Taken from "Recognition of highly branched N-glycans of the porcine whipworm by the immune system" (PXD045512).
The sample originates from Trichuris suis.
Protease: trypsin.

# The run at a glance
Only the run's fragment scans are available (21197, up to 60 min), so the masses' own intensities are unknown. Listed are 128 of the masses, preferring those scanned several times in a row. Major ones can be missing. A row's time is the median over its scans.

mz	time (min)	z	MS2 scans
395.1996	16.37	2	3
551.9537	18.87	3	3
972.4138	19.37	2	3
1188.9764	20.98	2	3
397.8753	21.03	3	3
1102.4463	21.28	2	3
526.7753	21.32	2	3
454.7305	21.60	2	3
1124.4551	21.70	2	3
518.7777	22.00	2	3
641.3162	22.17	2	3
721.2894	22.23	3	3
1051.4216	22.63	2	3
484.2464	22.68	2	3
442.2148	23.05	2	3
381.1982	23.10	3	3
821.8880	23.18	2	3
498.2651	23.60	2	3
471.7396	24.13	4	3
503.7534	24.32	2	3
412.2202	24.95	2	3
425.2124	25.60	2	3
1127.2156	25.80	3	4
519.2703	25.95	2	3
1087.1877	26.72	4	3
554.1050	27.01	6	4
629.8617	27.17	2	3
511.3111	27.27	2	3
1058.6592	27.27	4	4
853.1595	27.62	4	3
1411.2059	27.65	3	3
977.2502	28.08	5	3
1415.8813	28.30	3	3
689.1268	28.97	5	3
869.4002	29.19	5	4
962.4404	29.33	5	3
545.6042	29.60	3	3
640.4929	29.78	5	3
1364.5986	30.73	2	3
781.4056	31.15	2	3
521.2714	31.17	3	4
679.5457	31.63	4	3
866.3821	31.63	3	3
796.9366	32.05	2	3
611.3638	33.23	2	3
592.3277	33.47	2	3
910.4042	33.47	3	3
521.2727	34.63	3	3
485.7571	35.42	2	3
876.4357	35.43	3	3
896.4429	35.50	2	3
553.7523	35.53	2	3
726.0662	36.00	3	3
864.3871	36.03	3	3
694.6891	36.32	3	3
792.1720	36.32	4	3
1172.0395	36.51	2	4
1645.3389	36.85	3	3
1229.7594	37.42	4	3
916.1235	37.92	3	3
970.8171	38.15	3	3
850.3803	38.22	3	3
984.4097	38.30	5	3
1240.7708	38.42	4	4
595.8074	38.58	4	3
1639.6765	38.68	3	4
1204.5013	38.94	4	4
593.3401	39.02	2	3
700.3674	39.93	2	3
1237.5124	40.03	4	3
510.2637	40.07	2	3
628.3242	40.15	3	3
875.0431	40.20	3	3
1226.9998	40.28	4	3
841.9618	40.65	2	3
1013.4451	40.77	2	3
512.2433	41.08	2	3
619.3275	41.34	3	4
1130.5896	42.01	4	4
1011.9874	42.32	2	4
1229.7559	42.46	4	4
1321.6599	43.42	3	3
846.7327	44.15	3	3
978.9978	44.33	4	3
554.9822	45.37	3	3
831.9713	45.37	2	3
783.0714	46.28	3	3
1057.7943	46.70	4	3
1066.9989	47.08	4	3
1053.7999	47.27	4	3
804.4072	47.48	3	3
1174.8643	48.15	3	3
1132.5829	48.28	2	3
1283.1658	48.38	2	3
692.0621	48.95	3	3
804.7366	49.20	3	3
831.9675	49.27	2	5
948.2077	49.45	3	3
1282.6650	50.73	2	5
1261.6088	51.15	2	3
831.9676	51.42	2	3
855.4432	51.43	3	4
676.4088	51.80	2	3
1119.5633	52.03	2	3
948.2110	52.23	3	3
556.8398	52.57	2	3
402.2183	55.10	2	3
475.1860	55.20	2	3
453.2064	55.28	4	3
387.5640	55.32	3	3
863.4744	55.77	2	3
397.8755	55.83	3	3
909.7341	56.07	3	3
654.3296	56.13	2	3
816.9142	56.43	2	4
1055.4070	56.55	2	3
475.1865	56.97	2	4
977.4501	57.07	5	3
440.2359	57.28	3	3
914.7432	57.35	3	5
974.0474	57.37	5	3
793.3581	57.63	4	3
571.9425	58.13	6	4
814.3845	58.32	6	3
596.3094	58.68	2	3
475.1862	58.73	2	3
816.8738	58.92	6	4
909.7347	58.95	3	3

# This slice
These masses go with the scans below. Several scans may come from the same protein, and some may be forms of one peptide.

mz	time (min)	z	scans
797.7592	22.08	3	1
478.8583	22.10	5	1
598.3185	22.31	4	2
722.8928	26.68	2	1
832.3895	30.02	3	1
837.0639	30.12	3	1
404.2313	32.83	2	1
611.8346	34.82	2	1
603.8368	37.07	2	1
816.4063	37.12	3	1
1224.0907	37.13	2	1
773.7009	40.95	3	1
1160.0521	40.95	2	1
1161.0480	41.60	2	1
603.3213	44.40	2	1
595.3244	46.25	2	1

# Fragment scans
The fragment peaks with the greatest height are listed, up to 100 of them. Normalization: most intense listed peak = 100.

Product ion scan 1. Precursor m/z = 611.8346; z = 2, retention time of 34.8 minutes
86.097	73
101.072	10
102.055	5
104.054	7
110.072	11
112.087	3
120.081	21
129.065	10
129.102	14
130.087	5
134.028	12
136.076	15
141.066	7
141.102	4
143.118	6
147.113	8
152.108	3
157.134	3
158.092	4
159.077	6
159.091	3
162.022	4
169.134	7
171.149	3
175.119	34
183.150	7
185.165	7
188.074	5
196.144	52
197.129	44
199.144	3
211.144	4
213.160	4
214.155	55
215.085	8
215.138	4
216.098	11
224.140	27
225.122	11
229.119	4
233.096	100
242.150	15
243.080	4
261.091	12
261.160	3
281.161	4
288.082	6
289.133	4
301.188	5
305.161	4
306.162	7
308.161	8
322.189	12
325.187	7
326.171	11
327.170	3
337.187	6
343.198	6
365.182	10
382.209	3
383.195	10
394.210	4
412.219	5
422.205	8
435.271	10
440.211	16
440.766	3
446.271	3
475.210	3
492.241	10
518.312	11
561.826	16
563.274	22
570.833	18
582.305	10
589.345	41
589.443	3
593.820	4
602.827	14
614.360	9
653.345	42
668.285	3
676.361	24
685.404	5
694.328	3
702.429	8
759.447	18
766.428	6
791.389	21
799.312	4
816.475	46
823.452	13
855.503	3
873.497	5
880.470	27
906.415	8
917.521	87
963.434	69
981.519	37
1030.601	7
Assigned peaks: {"y1": 175.119, "y2": 322.189, "y3": 435.271, "y4": 582.305, "y5": 653.345, "y6": 766.428, "y7": 823.452, "y8": 880.470, "y9": 981.519, "b2": 242.150, "b3": 343.198, "y1-NH3": 158.092, "y2-NH3": 305.161, "y4-CH4SO": 518.312, "y5-CH4SO": 589.345, "y6-CH4SO": 702.429, "y7-CH4SO": 759.447, "y8-CH4SO": 816.475, "y9-CH4SO": 917.521, "y10-CH4SO": 1030.601, "b2-H2O": 224.140, "b2-NH3": 225.122, "b3-H2O": 325.187, "b3-NH3": 326.171, "b4-H2O": 382.209, "b4-NH3": 383.195, "b5-NH3": 440.211, "a1": 101.072, "a2": 214.155, "precursor-H2O^2": 602.827, "internal TGG": 216.098, "immonium L/I": 86.097, "immonium M": 104.054, "immonium R-NH3": 112.087, "immonium F": 120.081}
Putative peptide: QLTGGIAM[Oxidation]LFR, almost certain, 99%
From: Dihydrolipoyl dehydrogenase (M513_06698, A0A085M5K5)

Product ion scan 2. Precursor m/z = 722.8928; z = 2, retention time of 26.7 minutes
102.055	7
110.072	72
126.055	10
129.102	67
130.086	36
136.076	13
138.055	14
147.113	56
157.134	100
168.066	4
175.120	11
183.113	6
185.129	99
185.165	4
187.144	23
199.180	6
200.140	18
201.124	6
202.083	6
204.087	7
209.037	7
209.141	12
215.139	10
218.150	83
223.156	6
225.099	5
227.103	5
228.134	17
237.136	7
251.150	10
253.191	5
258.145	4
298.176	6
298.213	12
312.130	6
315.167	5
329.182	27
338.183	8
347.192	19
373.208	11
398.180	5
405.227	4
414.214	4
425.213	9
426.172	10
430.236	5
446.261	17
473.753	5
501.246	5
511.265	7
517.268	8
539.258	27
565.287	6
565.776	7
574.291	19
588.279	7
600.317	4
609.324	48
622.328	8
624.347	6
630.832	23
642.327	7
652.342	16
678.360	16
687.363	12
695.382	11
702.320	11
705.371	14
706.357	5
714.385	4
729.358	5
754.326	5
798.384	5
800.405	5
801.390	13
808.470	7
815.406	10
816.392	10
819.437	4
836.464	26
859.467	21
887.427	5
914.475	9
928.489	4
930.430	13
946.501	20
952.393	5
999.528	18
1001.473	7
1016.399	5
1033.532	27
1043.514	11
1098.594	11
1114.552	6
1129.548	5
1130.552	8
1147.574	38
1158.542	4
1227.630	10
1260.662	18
Assigned peaks: {"y1": 147.113, "y2": 218.150, "y3": 347.192, "y4": 446.261, "y5": 609.324, "y7": 859.467, "y7^2": 430.236, "y8": 946.501, "y8^2": 473.753, "y9": 1033.532, "y9^2": 517.268, "y10": 1147.574, "y10^2": 574.291, "y11": 1260.662, "y11^2": 630.832, "b2": 185.129, "b3": 298.213, "b8": 836.464, "b9": 999.528, "b10": 1098.594, "b11": 1227.630, "y1-H2O": 129.102, "y1-NH3": 130.086, "y2-H2O": 200.140, "y2-NH3": 201.124, "y3-H2O": 329.182, "y8-H2O": 928.489, "y10-NH3": 1130.552, "y10-H2O^2": 565.287, "y10-NH3^2": 565.776, "b7-H2O": 705.371, "b7-NH3": 706.357, "b8-NH3": 819.437, "a2": 157.134, "a8": 808.470, "precursor-NH3^2": 714.385, "internal NS": 202.083, "internal HI-CO": 223.156, "internal SH": 225.099, "internal LN": 228.134, "internal HI": 251.150, "internal SSH": 312.130, "internal LNS": 315.167, "internal SHI": 338.183, "internal HIY": 414.214, "internal SSHI": 425.213, "internal NSSH": 426.172, "internal SHIY": 501.246, "immonium E": 102.055, "immonium H": 110.072, "immonium Y": 136.076}
Putative peptide: ALLNSSHIYVEAK, almost certain, 99%
From: Dihydrolipoyl dehydrogenase (M513_06698, A0A085M5K5)

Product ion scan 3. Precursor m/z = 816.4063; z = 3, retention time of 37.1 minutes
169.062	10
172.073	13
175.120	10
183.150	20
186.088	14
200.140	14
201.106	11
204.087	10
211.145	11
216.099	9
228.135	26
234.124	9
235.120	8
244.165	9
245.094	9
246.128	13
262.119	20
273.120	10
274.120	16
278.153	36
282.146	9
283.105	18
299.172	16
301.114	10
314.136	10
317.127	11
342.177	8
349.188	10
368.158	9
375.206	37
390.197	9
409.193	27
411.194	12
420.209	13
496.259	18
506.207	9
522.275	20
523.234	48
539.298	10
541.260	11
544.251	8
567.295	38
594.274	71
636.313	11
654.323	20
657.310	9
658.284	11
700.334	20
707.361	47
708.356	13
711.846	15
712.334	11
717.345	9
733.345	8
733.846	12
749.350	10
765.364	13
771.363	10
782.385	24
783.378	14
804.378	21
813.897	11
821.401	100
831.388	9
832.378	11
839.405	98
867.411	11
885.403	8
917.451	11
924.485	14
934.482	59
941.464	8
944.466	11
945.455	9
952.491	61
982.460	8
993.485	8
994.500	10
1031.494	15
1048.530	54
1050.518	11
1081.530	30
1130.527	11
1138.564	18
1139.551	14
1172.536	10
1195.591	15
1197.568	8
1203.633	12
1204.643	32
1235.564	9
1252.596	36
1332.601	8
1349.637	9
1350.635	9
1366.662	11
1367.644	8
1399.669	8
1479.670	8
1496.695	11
Assigned peaks: {"y2": 278.153, "y3": 409.193, "y4": 523.234, "y4^2": 262.119, "y5": 594.274, "y6": 707.361, "y7": 821.401, "y8": 934.482, "y9": 1048.530, "y10": 1195.591, "y12": 1366.662, "b3": 349.188, "b4": 496.259, "b5": 567.295, "b6": 654.323, "b7": 782.385, "b8": 839.405, "b8^2": 420.209, "b9": 952.491, "b10": 1081.530, "b10^2": 541.260, "b11": 1138.564, "b12": 1252.596, "b13": 1399.669, "b13^2": 700.334, "b15^2": 813.897, "y4-NH3": 506.207, "y7-NH3": 804.378, "y8-NH3": 917.451, "y9-NH3": 1031.494, "y12-NH3": 1349.637, "b6-H2O": 636.313, "b7-NH3": 765.364, "b8-H2O^2": 411.194, "b12-NH3": 1235.564, "b14-NH3": 1496.695, "a5": 539.298, "internal GN": 172.073, "internal QG": 186.088, "internal NL-CO": 200.140, "internal SQ": 216.099, "internal NL": 228.135, "internal SQG": 273.120, "internal EGN-H2O": 283.105, "internal QGI": 299.172, "internal EGN": 301.114, "internal ANM": 317.127, "internal NLN": 342.177, "internal GYF": 368.158, "y12-NH3 isotope": 1350.635}
Putative peptide: KGYFASQGIEGNFNLNLANMMK, highly likely, 90%
From: Dihydrolipoyl dehydrogenase (M513_06698, A0A085M5K5)

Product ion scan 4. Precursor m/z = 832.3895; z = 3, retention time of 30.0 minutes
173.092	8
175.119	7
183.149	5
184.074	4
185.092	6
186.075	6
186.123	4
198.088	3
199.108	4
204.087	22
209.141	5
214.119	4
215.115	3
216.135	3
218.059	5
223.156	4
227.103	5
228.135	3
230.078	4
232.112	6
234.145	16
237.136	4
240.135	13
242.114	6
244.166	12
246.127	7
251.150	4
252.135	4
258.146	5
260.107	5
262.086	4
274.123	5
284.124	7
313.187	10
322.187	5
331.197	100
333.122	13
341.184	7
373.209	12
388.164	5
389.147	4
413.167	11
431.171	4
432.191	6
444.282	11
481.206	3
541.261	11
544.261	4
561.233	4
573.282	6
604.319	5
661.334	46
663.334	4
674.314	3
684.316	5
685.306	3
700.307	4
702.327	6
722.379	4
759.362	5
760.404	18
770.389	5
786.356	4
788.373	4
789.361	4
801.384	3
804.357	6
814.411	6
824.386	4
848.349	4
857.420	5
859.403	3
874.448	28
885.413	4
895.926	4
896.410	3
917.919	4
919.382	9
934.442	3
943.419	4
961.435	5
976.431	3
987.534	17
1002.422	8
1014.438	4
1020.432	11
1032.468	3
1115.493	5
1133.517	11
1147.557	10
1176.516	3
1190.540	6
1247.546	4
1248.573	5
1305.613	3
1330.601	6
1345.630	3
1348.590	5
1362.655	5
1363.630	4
Assigned peaks: {"y2": 234.145, "y3": 331.197, "y4": 444.282, "y5": 604.319, "y6": 661.334, "y7": 760.404, "y8": 874.448, "y9": 987.534, "y10": 1147.557, "y12": 1305.613, "y13": 1362.655, "b2": 173.092, "b3": 333.122, "b4": 432.191, "b5": 561.233, "b7": 804.357, "b8": 919.382, "b9": 1020.432, "b10": 1133.517, "b11": 1190.540, "b12": 1247.546, "b13": 1348.590, "b17^2": 917.919, "y2-H2O": 216.135, "y3-H2O": 313.187, "y8-NH3": 857.420, "y13-NH3": 1345.630, "b7-H2O": 786.356, "b9-H2O": 1002.422, "b10-H2O": 1115.493, "b13-H2O": 1330.601, "internal PS": 185.092, "internal NV-CO": 186.123, "internal NV": 214.119, "internal GC[Carbamidomethyl]": 218.059, "internal LN": 228.135, "internal C[Carbamidomethyl]V-CO": 232.112, "internal EK-H2O": 240.135, "internal C[Carbamidomethyl]L-CO": 246.127, "internal EK": 258.146, "internal C[Carbamidomethyl]V": 260.107, "internal TC[Carbamidomethyl]": 262.086, "internal C[Carbamidomethyl]L": 274.123, "internal C[Carbamidomethyl]LN": 388.164, "internal C[Carbamidomethyl]VE": 389.147, "internal NVGC[Carbamidomethyl]": 431.171}
Putative peptide: TAC[Carbamidomethyl]VEKDDTLGGTC[Carbamidomethyl]LNVGC[Carbamidomethyl]IPSK, almost certain, 99%
From: Dihydrolipoyl dehydrogenase (M513_06698, A0A085M5K5)

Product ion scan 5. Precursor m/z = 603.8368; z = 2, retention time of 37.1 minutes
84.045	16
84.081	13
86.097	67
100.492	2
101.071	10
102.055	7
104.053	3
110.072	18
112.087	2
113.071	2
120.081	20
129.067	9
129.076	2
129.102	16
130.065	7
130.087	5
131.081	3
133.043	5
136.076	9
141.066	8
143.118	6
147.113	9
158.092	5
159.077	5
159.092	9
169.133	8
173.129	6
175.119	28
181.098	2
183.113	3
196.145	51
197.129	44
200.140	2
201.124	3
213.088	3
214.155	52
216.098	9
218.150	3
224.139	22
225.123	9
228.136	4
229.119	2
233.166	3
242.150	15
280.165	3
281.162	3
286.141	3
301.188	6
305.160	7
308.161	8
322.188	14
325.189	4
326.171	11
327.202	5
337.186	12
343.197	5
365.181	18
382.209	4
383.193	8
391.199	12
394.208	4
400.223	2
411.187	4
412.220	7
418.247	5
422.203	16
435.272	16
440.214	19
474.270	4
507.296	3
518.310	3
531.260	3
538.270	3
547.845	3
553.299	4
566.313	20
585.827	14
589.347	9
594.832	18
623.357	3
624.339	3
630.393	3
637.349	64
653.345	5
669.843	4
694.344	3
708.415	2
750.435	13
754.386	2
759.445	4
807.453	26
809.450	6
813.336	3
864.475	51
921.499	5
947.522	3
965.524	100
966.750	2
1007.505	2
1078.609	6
Against scan 1, the neutral mass is about 16.00 Da lighter. Shared peaks include scan 1's b2, b3, y1, y2 and y3. Moved by the same mass: scan 1's y4 to 566.313, y5 to 637.349, y6 to 750.435, y7 to 807.453, y8 to 864.475.
Assigned peaks: {"y1": 175.119, "y2": 322.188, "y3": 435.272, "y4": 566.313, "y5": 637.349, "y6": 750.435, "y7": 807.453, "y8": 864.475, "y9": 965.524, "y10": 1078.609, "b2": 242.150, "b3": 343.197, "b4": 400.223, "y1-NH3": 158.092, "y2-NH3": 305.160, "y3-NH3": 418.247, "y9-H2O": 947.522, "b2-H2O": 224.139, "b2-NH3": 225.123, "b3-H2O": 325.189, "b3-NH3": 326.171, "b4-H2O": 382.209, "b4-NH3": 383.193, "b5-NH3": 440.214, "b6-NH3": 553.299, "b7-H2O": 623.357, "b7-NH3": 624.339, "b8-H2O": 754.386, "a1": 101.071, "a2": 214.155, "precursor-H2O^2": 594.832, "internal TG-CO": 131.081, "internal TG-H2O": 141.066, "internal TG": 159.077, "internal TGG": 216.098, "internal GGI": 228.136, "immonium Q-NH3": 84.045, "immonium L/I": 86.097, "immonium M": 104.053, "immonium R-NH3": 112.087, "immonium F": 120.081}
Putative peptide: QLTGGIAMLFR, almost certain, 99%
From: Dihydrolipoyl dehydrogenase (M513_06698, A0A085M5K5)

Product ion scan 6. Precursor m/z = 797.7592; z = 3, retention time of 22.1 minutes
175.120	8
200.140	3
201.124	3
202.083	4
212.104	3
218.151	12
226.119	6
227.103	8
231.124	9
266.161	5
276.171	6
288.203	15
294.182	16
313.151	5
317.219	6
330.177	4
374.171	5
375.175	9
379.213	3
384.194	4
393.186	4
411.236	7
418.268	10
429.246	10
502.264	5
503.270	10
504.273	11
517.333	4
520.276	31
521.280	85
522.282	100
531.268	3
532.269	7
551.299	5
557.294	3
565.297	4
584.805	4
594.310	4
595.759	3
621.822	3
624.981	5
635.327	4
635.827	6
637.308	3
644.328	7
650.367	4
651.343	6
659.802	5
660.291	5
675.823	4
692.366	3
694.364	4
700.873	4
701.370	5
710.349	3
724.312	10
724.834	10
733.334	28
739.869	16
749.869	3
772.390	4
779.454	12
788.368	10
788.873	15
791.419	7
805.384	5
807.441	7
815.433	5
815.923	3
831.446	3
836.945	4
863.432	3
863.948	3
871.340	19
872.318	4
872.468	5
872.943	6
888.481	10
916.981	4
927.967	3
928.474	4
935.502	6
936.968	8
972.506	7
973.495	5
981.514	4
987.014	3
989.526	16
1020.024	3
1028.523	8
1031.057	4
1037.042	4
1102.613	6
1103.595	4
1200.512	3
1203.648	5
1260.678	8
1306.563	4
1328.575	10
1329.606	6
Assigned peaks: {"y2": 218.151, "y3": 317.219, "y4": 418.268, "y5": 517.333, "y8": 831.446, "y9": 888.481, "y10": 989.526, "y11": 1102.613, "y12": 1203.648, "y13": 1260.678, "y18^2": 916.981, "b2": 202.083, "b3": 330.177, "b4": 429.246, "b5": 557.294, "b6": 694.364, "b7": 807.441, "b8": 935.502, "b10^2": 565.297, "b12^2": 644.328, "b13^2": 700.873, "b16^2": 815.433, "b18^2": 936.968, "b20^2": 1037.042, "y2-H2O": 200.140, "y2-NH3": 201.124, "y10-NH3": 972.506, "b3-NH3": 313.151, "b4-H2O": 411.236, "b11-H2O^2": 584.805, "b12-H2O^2": 635.327, "b12-NH3^2": 635.827, "b13-NH3^2": 692.366, "b17-H2O^2": 863.432, "b17-NH3^2": 863.948, "b18-H2O^2": 927.967, "b18-NH3^2": 928.474, "b20-NH3^2": 1028.523, "a7": 779.454, "precursor-NH3^3": 791.419, "b13^2 isotope": 701.370}
Putative peptide: SNKVQHIQGHGTITGANEVTVAK with an M+2 precursor, almost certain, 99%
From: Dihydrolipoyl dehydrogenase (M513_06698, A0A085M5K5)

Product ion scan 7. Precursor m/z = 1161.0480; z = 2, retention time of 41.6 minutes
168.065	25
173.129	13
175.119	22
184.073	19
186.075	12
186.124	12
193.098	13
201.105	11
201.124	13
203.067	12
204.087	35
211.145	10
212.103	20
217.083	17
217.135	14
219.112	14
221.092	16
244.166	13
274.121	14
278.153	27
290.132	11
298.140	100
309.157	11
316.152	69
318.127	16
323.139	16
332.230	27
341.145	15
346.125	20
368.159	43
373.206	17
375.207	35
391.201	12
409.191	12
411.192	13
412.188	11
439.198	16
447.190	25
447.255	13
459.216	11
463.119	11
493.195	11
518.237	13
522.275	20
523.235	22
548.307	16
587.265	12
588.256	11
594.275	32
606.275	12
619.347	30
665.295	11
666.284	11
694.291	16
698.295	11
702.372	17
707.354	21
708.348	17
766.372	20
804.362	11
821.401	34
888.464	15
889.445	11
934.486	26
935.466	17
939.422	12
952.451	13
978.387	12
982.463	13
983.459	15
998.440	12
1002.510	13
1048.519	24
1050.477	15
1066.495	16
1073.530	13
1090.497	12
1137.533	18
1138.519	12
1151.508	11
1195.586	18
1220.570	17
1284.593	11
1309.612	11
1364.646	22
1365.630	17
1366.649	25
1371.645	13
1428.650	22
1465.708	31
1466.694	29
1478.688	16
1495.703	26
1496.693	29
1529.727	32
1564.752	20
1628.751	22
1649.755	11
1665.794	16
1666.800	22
Assigned peaks: {"y2": 278.153, "y3": 409.191, "y4": 523.235, "y5": 594.275, "y6": 707.354, "y7": 821.401, "y8": 934.486, "y9": 1048.519, "y10": 1195.586, "y12": 1366.649, "y13": 1495.703, "y15": 1665.794, "b2": 221.092, "b3": 368.159, "b4": 439.198, "y7-NH3": 804.362, "y13-NH3": 1478.688, "b7-NH3": 694.291, "a2": 193.098, "y13 isotope": 1496.693, "y15 isotope": 1666.800}
Putative peptide: GYFASQGIEGNFNLNLANMMK with an M+2 precursor, highly likely, 90%; else GYFASQ[Deamidated]GIEGNFNLNLANMMK with an M+1 precursor, less likely, 5%
The 1 Da shift has two readings: isotope or deamidation.
From: Dihydrolipoyl dehydrogenase (M513_06698, A0A085M5K5)

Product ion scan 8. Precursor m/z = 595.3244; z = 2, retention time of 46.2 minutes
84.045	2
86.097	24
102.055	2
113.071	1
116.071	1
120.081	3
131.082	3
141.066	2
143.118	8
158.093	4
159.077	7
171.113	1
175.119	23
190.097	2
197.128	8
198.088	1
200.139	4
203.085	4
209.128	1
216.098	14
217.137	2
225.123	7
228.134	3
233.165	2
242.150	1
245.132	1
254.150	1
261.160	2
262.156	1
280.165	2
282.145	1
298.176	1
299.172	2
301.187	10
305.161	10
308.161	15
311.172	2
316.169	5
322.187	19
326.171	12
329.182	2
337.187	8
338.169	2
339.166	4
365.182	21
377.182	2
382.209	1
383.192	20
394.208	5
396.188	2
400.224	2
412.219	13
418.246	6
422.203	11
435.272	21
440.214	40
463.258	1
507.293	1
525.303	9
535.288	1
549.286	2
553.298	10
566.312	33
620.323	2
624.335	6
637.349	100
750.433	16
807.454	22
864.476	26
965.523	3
Against scan 5, this peptide measures about 17.02 Da lighter. Shared peaks include that scan's y2, y3, y4, y5, y6, y7, y8 and y9. Shifted by that mass: scan 5's b2 to 225.123, b3 to 326.171, b4 to 383.192.
Assigned peaks: {"y1": 175.119, "y2": 322.187, "y3": 435.272, "y4": 566.312, "y5": 637.349, "y6": 750.433, "y7": 807.454, "y8": 864.476, "y9": 965.523, "b2": 225.123, "b3": 326.171, "b4": 383.192, "b5": 440.214, "b6": 553.298, "b7": 624.335, "y1-NH3": 158.093, "y2-NH3": 305.161, "y3-NH3": 418.246, "y4-NH3": 549.286, "y5-NH3": 620.323, "b3-H2O": 308.161, "b4-H2O": 365.182, "b5-H2O": 422.203, "b6-H2O": 535.288, "a1": 84.045, "a2": 197.128, "a3": 298.176, "a5": 412.219, "a6": 525.303, "internal TG-CO": 131.082, "internal TG-H2O": 141.066, "internal GI-CO": 143.118, "internal TG": 159.077, "internal GI": 171.113, "internal TGG-H2O": 198.088, "internal AM": 203.085, "internal TGG": 216.098, "internal ML-CO": 217.137, "internal GGI": 228.134, "internal LF-CO": 233.165, "internal GIA": 242.150, "internal ML": 245.132, "internal LF": 261.160, "internal GGIA": 299.172, "internal IAM": 316.169, "internal LTGG": 329.182, "immonium L/I": 86.097, "immonium F": 120.081}
Putative peptide: [Gln->pyro-Glu]-QLTGGIAMLFR, almost certain, 99%
From: Dihydrolipoyl dehydrogenase (M513_06698, A0A085M5K5)

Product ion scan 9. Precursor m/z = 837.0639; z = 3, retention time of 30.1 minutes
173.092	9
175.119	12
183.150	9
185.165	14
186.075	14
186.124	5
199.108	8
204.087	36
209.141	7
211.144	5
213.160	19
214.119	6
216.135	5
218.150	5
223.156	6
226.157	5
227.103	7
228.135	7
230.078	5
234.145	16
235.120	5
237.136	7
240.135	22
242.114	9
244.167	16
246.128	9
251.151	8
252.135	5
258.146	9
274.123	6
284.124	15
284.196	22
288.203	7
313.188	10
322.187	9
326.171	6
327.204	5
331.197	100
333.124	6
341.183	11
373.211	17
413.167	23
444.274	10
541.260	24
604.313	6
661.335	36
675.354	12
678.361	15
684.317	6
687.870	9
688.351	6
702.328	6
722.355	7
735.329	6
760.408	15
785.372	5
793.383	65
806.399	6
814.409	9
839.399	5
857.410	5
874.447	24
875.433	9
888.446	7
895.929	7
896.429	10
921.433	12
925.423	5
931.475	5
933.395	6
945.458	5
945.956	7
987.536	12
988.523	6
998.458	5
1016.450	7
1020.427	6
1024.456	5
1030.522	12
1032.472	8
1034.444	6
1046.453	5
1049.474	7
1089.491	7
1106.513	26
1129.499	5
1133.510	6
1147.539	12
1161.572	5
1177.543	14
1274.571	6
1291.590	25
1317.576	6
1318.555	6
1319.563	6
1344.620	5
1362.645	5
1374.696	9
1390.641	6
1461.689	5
Compared with scan 4, this peptide measures about 14.02 Da heavier. The peaks in common include that scan's y2, y3, y4, y5, y6, y7, y8 and y9. Shifted by that mass: that scan's b8 to 933.395, b9 to 1034.444, b10 to 1147.539.
Assigned peaks: {"y2": 234.145, "y3": 331.197, "y4": 444.274, "y5": 604.313, "y6": 661.335, "y7": 760.408, "y8": 874.447, "y9": 987.536, "y19^2": 1032.472, "b2": 173.092, "b8": 933.395, "b9": 1034.444, "b10": 1147.539, "b13": 1362.645, "y2-H2O": 216.135, "y3-H2O": 313.188, "y8-NH3": 857.410, "b9-H2O": 1016.450, "b10-H2O": 1129.499, "b13-H2O": 1344.620, "b19-H2O^2": 1024.456, "internal LGG": 228.135, "internal LNV": 327.204}
Putative peptide: TAC[Propionamide]VEKDDTLGGTC[Carbamidomethyl]LNVGC[Carbamidomethyl]IPSK, more likely than not, 65%
From: Dihydrolipoyl dehydrogenase (M513_06698, A0A085M5K5), if the peptide is right

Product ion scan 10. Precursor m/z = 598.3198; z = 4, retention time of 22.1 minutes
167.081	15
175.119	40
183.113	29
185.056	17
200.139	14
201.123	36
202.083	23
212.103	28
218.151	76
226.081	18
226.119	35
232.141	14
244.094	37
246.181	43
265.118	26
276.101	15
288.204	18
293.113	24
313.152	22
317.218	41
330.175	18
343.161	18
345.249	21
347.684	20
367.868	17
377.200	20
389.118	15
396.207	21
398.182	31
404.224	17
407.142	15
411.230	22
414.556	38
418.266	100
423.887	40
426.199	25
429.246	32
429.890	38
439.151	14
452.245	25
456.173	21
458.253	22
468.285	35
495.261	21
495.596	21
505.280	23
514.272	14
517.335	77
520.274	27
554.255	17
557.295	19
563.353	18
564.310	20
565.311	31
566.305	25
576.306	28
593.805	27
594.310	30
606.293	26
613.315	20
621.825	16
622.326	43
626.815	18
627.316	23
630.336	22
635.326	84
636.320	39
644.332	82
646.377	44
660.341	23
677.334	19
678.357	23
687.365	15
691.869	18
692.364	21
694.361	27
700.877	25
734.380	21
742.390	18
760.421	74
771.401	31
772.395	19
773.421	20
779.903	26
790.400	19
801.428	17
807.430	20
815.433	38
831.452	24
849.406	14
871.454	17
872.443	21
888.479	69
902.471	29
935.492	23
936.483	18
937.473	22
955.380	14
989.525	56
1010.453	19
Assigned peaks: {"y2": 218.151, "y3": 317.218, "y4": 418.266, "y5": 517.335, "y6": 646.377, "y7": 760.421, "y8": 831.452, "y9": 888.479, "y10": 989.525, "y10^2": 495.261, "y20^3": 687.365, "b2": 202.083, "b3": 330.175, "b4": 429.246, "b5": 557.295, "b6": 694.361, "b6^2": 347.684, "b7^2": 404.224, "b8": 935.492, "b10^3": 377.200, "b11^2": 593.805, "b11^3": 396.207, "b12^2": 644.332, "b12^3": 429.890, "b13^2": 700.877, "b15^2": 779.903, "b15^3": 520.274, "b16^2": 815.433, "b17^2": 872.443, "y2-H2O": 200.139, "y2-NH3": 201.123, "y9-NH3": 871.454, "y13-NH3^2": 622.326, "b2-NH3": 185.056, "b3-NH3": 313.152, "b4-H2O": 411.230, "b6-NH3": 677.334, "b12-H2O^2": 635.326, "b13-H2O^2": 691.869, "b13-NH3^2": 692.364, "b14-H2O^2": 742.390, "b15-NH3^2": 771.401, "internal NE-H2O": 226.081, "internal NE": 244.094, "internal NEV": 343.161, "b11^2 isotope": 594.310}
Putative peptide: SNKVQHIQGHGTITGANEVTVAK with an M+1 precursor, almost certain, 99%
From: Dihydrolipoyl dehydrogenase (M513_06698, A0A085M5K5)

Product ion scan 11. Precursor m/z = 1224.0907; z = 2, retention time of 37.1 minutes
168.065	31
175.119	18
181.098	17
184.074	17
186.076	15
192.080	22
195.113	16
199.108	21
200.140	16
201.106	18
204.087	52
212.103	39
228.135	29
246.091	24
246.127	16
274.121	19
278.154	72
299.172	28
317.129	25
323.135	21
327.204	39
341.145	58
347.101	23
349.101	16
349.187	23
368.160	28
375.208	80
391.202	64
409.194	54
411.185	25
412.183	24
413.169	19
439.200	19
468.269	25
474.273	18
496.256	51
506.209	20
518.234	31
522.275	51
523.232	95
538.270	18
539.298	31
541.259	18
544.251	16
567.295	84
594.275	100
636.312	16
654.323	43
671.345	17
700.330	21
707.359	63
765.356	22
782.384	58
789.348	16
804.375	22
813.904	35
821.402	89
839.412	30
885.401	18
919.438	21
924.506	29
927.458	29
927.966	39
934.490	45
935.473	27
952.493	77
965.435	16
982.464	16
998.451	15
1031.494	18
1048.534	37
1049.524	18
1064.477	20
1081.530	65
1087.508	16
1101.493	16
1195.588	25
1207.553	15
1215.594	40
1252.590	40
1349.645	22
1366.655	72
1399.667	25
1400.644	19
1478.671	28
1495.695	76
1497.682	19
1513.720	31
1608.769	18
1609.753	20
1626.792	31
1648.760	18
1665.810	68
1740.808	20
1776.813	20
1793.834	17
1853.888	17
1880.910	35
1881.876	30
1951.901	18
The same neutral mass as scan 3, at another charge and at about the same time. Recurring here: scan 3's y4, y5, y6, y7, y8, y9, y10 and y12.
Assigned peaks: {"y2": 278.154, "y3": 409.194, "y4": 523.232, "y5": 594.275, "y6": 707.359, "y7": 821.402, "y8": 934.490, "y9": 1048.534, "y10": 1195.588, "y12": 1366.655, "y13": 1495.695, "y14": 1608.769, "y15": 1665.810, "y16": 1793.834, "y17": 1880.910, "y18": 1951.901, "b3": 349.187, "b4": 496.256, "b5": 567.295, "b6": 654.323, "b7": 782.384, "b8": 839.412, "b9": 952.493, "b10": 1081.530, "b12": 1252.590, "b13": 1399.667, "b13^2": 700.330, "b14": 1513.720, "b15": 1626.792, "b15^2": 813.904, "b16": 1740.808, "b17": 1853.888, "b17^2": 927.458, "y4-NH3": 506.209, "y7-NH3": 804.375, "y9-NH3": 1031.494, "y12-NH3": 1349.645, "y13-NH3": 1478.671, "y15-NH3": 1648.760, "y16-NH3": 1776.813, "b6-H2O": 636.312, "b7-NH3": 765.356, "b9-NH3": 935.473, "b15-NH3": 1609.753, "a5": 539.298, "precursor-NH3^2": 1215.594, "internal NL-CO": 200.140, "internal NL": 228.135, "internal NM": 246.091, "internal QGI": 299.172, "internal ANM": 317.129, "internal GYF": 368.160, "internal GYFA": 439.200, "b17^2 isotope": 927.966}
Putative peptide: KGYFASQGIEGNFNLNLANMMK, almost certain, 99%
From: Dihydrolipoyl dehydrogenase (M513_06698, A0A085M5K5)

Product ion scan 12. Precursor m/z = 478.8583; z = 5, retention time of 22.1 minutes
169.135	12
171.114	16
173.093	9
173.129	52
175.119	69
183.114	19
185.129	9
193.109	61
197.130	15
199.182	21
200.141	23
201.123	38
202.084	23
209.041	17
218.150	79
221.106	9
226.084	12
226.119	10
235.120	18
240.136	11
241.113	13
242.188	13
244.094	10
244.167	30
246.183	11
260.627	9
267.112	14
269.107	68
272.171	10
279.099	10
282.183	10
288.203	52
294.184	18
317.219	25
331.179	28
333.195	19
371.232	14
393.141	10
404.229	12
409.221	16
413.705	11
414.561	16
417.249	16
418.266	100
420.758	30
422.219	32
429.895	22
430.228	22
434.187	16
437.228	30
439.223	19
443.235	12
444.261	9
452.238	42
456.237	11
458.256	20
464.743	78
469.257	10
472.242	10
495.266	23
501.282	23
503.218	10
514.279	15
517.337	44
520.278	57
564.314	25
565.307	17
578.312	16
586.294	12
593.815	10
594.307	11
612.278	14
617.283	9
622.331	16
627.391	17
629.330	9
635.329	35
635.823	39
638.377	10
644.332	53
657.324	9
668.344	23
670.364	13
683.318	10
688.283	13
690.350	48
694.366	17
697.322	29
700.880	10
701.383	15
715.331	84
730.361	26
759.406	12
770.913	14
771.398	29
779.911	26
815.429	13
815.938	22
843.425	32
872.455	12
Assigned peaks: {"y2": 218.150, "y3": 317.219, "y4": 418.266, "y5": 517.337, "y10^2": 495.266, "b2": 202.084, "b6": 694.366, "b7^2": 404.229, "b10^2": 565.307, "b11^2": 593.815, "b12^2": 644.332, "b12^3": 429.895, "b13^2": 700.880, "b15^2": 779.911, "b15^3": 520.278, "b16^2": 815.429, "b17^2": 872.455, "y2-H2O": 200.141, "y2-NH3": 201.123, "y13-NH3^2": 622.331, "b12-H2O^2": 635.329, "b12-NH3^2": 635.823, "b15-H2O^2": 770.913, "b15-NH3^2": 771.398, "internal VTVA": 371.232, "internal HGTI": 409.221, "b12^3 isotope": 430.228, "b13^2 isotope": 701.383, "b16^2 isotope": 815.938}
Putative peptide: SNKVQHIQGHGTITGANEVTVAK with an M+1 precursor, almost certain, 99%
From: Dihydrolipoyl dehydrogenase (M513_06698, A0A085M5K5)

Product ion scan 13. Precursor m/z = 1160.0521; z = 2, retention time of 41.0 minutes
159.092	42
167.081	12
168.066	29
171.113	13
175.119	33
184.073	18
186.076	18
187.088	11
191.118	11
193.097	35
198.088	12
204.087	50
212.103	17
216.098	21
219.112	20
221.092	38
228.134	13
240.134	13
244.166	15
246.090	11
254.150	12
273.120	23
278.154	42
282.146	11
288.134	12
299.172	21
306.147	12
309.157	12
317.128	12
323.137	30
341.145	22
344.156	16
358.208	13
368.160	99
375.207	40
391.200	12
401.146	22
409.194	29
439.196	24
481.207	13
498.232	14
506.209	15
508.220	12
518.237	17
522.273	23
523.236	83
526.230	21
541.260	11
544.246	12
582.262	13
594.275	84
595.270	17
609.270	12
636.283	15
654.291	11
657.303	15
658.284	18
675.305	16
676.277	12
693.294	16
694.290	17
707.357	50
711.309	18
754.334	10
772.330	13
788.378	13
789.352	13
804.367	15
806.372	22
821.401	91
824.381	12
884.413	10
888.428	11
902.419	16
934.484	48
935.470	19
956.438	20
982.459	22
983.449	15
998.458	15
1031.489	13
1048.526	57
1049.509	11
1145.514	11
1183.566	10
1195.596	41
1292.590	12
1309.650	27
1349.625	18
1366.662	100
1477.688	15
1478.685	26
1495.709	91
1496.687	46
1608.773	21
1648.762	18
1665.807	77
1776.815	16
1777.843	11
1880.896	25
Relative to scan 11, this peptide measures about 128.08 Da lighter. Recurring here: scan 11's y8, y9, y10, y12, y13, y14, y15 and y17.
Assigned peaks: {"y2": 278.154, "y3": 409.194, "y4": 523.236, "y5": 594.275, "y6": 707.357, "y7": 821.401, "y8": 934.484, "y9": 1048.526, "y10": 1195.596, "y11": 1309.650, "y12": 1366.662, "y13": 1495.709, "y14": 1608.773, "y15": 1665.807, "y17": 1880.896, "b2": 221.092, "b3": 368.160, "b4": 439.196, "b5": 526.230, "b6": 654.291, "b7": 711.309, "y4-NH3": 506.209, "y7-NH3": 804.367, "y12-NH3": 1349.625, "y13-H2O": 1477.688, "y13-NH3": 1478.685, "y16-H2O^2": 888.428, "b5-H2O": 508.220, "b6-H2O": 636.283, "b7-H2O": 693.294, "a2": 193.097, "a5": 498.232, "internal GI": 171.113, "internal FA-CO": 191.118, "internal SQ-H2O": 198.088, "internal SQ": 216.098, "internal FA": 219.112, "internal NL": 228.134, "internal NM": 246.090, "internal SQG": 273.120, "internal FAS-H2O": 288.134, "internal QGI": 299.172, "internal FAS": 306.147, "internal ANM": 317.128, "internal ASQG": 344.156}
Putative peptide: GYFASQGIEGNFNLNLANMMK, almost certain, 99%
From: Dihydrolipoyl dehydrogenase (M513_06698, A0A085M5K5)

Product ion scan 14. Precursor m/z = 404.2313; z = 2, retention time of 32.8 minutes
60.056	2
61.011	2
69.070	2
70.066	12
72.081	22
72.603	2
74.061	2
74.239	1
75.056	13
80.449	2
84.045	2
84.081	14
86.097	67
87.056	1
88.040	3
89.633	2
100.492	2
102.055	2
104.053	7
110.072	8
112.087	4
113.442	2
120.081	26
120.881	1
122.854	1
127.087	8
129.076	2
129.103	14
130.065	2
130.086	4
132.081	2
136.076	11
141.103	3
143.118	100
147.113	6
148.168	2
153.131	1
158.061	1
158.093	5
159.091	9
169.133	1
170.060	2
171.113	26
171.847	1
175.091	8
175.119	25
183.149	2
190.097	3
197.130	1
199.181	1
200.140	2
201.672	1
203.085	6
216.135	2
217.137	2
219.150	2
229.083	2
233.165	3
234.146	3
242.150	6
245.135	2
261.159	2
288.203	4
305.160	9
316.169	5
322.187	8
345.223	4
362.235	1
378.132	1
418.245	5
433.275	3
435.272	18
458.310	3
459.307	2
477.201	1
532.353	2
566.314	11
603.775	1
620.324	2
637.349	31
Compared with scan 5, this peptide measures about 399.21 Da lighter. The peaks in common include that scan's y1, y2, y3, y4 and y5.
Assigned peaks: {"y1": 175.119, "y2": 322.187, "y3": 435.272, "y4": 566.314, "y5": 637.349, "b2": 171.113, "b3": 242.150, "y1-NH3": 158.093, "y2-NH3": 305.160, "y3-NH3": 418.245, "y5-NH3": 620.324, "a2": 143.118, "internal AM-CO": 175.091, "internal AM": 203.085, "internal LF-CO": 233.165, "internal LF": 261.159, "internal IAM": 316.169, "immonium L/I": 86.097, "immonium M": 104.053, "immonium R-NH3": 112.087, "immonium F": 120.081}
Putative peptide: GIAMLFR, almost certain, 98%
From: Dihydrolipoyl dehydrogenase (M513_06698, A0A085M5K5)

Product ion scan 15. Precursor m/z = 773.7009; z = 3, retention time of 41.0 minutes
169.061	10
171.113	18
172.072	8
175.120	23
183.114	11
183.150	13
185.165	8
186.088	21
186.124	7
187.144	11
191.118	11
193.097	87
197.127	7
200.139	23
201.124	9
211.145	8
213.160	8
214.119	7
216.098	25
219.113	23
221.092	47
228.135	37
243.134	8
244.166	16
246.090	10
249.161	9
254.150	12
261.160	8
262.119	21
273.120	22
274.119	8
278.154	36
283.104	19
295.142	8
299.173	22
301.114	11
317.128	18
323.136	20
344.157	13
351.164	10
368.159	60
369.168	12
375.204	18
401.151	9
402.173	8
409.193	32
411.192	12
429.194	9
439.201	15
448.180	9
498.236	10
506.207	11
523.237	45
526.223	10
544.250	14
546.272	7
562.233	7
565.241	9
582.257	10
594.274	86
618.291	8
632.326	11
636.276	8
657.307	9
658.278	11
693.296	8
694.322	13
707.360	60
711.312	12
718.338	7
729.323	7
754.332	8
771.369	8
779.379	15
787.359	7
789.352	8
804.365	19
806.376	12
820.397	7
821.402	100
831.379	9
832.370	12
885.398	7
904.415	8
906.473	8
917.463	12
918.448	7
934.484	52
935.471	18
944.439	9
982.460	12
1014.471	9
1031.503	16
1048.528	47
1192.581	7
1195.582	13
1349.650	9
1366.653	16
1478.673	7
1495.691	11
Same neutral mass as scan 13, in a different charge state and at about the same time. The peaks in common include that scan's y5, y6, y7, y8, y9, y10, y12 and y13.
Assigned peaks: {"y2": 278.154, "y3": 409.193, "y4": 523.237, "y4^2": 262.119, "y5": 594.274, "y6": 707.360, "y7": 821.402, "y8": 934.484, "y9": 1048.528, "y10": 1195.582, "y12": 1366.653, "y13": 1495.691, "b2": 221.092, "b3": 368.159, "b4": 439.201, "b5": 526.223, "b7": 711.312, "y4-NH3": 506.207, "y7-NH3": 804.365, "y8-NH3": 917.463, "y9-NH3": 1031.503, "y12-NH3": 1349.650, "y13-NH3": 1478.673, "b6-H2O": 636.276, "b7-H2O": 693.296, "b8-H2O": 806.376, "a2": 193.097, "a5": 498.236, "internal GI": 171.113, "internal GN": 172.072, "internal QG": 186.088, "internal FA-CO": 191.118, "internal NL-CO": 200.139, "internal SQ": 216.098, "internal FA": 219.113, "internal NL": 228.135, "internal IE": 243.134, "internal NM": 246.090, "internal SQG": 273.120, "internal EGN-H2O": 283.104, "internal QGI": 299.173, "internal EGN": 301.114, "internal ANM": 317.128, "internal ASQG": 344.157, "internal FNL": 375.204, "internal EGNF": 448.180}
Putative peptide: GYFASQGIEGNFNLNLANMMK, almost certain, 99%
From: Dihydrolipoyl dehydrogenase (M513_06698, A0A085M5K5)

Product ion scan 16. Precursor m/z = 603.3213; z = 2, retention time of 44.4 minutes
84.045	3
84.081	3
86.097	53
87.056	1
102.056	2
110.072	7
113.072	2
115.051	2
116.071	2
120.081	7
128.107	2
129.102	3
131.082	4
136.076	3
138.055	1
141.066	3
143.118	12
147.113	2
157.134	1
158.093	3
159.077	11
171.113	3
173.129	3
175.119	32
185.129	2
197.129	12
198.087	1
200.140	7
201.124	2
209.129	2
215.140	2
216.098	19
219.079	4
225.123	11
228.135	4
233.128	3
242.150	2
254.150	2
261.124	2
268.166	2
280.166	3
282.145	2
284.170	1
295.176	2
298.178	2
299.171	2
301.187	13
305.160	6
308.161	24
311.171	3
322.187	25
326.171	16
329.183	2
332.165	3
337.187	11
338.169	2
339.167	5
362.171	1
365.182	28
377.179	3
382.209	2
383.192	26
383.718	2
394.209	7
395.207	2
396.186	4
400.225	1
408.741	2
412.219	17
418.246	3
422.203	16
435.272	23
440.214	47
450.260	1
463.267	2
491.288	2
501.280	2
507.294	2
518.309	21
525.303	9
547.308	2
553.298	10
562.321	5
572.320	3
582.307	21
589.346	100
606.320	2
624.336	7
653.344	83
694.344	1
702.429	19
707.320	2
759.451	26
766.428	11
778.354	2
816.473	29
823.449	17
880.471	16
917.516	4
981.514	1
Relative to scan 8, this peptide measures about 15.99 Da heavier. Recurring here: that scan's b3, b4, b5, b6, b7, y1, y2 and y3. Moved by the same mass: that scan's y4 to 582.307, y5 to 653.344, y6 to 766.428, y7 to 823.449, y8 to 880.471.
Assigned peaks: {"y1": 175.119, "y2": 322.187, "y3": 435.272, "y4": 582.307, "y5": 653.344, "y6": 766.428, "y6^2": 383.718, "y7": 823.449, "y8": 880.471, "y9": 981.514, "b2": 225.123, "b3": 326.171, "b4": 383.192, "b5": 440.214, "b6": 553.298, "b7": 624.336, "y1-NH3": 158.093, "y2-NH3": 305.160, "y3-NH3": 418.246, "y4-CH4SO": 518.309, "y5-CH4SO": 589.346, "y6-CH4SO": 702.429, "y7-CH4SO": 759.451, "y8-CH4SO": 816.473, "y9-CH4SO": 917.516, "b3-H2O": 308.161, "b4-H2O": 365.182, "b5-H2O": 422.203, "b7-H2O": 606.320, "a1": 84.045, "a2": 197.129, "a3": 298.178, "a5": 412.219, "a6": 525.303, "internal GG-CO": 87.056, "internal GG": 115.051, "internal TG-CO": 131.082, "internal TG-H2O": 141.066, "internal GI-CO": 143.118, "internal IA-CO": 157.134, "internal TG": 159.077, "internal GI": 171.113, "internal IA": 185.129, "internal TGG-H2O": 198.087, "internal LT": 215.140, "internal TGG": 216.098, "internal AM[Oxidation]": 219.079, "internal GGI": 228.135, "internal GIA": 242.150, "internal GGIA": 299.171, "internal LTGG": 329.183, "internal IAM[Oxidation]": 332.165, "immonium L/I": 86.097, "immonium F": 120.081}
Putative peptide: [Gln->pyro-Glu]-QLTGGIAM[Oxidation]LFR, almost certain, 99%
From: Dihydrolipoyl dehydrogenase (M513_06698, A0A085M5K5)

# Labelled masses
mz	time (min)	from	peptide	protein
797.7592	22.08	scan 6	SNKVQHIQGHGTITGANEVTVAK with an M+2 precursor	Dihydrolipoyl dehydrogenase (A0A085M5K5)
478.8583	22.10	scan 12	SNKVQHIQGHGTITGANEVTVAK with an M+1 precursor	Dihydrolipoyl dehydrogenase (A0A085M5K5)
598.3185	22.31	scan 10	SNKVQHIQGHGTITGANEVTVAK with an M+1 precursor	Dihydrolipoyl dehydrogenase (A0A085M5K5)
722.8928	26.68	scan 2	ALLNSSHIYVEAK	Dihydrolipoyl dehydrogenase (A0A085M5K5)
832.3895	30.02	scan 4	TAC[Carbamidomethyl]VEKDDTLGGTC[Carbamidomethyl]LNVGC[Carbamidomethyl]IPSK	Dihydrolipoyl dehydrogenase (A0A085M5K5)
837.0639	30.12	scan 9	TAC[Propionamide]VEKDDTLGGTC[Carbamidomethyl]LNVGC[Carbamidomethyl]IPSK (uncertain)	Dihydrolipoyl dehydrogenase (A0A085M5K5), if the peptide is right
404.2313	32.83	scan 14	GIAMLFR	Dihydrolipoyl dehydrogenase (A0A085M5K5)
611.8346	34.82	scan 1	QLTGGIAM[Oxidation]LFR	Dihydrolipoyl dehydrogenase (A0A085M5K5)
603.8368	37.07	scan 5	QLTGGIAMLFR	Dihydrolipoyl dehydrogenase (A0A085M5K5)
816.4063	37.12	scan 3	KGYFASQGIEGNFNLNLANMMK	Dihydrolipoyl dehydrogenase (A0A085M5K5)
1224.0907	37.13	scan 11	KGYFASQGIEGNFNLNLANMMK	Dihydrolipoyl dehydrogenase (A0A085M5K5)
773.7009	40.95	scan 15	GYFASQGIEGNFNLNLANMMK	Dihydrolipoyl dehydrogenase (A0A085M5K5)
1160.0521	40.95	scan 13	GYFASQGIEGNFNLNLANMMK	Dihydrolipoyl dehydrogenase (A0A085M5K5)
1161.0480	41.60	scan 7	GYFASQGIEGNFNLNLANMMK with an M+2 precursor	Dihydrolipoyl dehydrogenase (A0A085M5K5)
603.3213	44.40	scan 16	[Gln->pyro-Glu]-QLTGGIAM[Oxidation]LFR	Dihydrolipoyl dehydrogenase (A0A085M5K5)
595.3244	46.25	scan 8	[Gln->pyro-Glu]-QLTGGIAMLFR	Dihydrolipoyl dehydrogenase (A0A085M5K5)

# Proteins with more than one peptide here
- Scans 1, 2, 3, 4, 5, 6, 7, 8, 10, 11, 12, 13, 14, 15 and 16: 7 peptides of Dihydrolipoyl dehydrogenase (M513_06698, A0A085M5K5). These scans cover residues 59-116 and 124-157 of its 501 residues. Scan 9 may belong here too.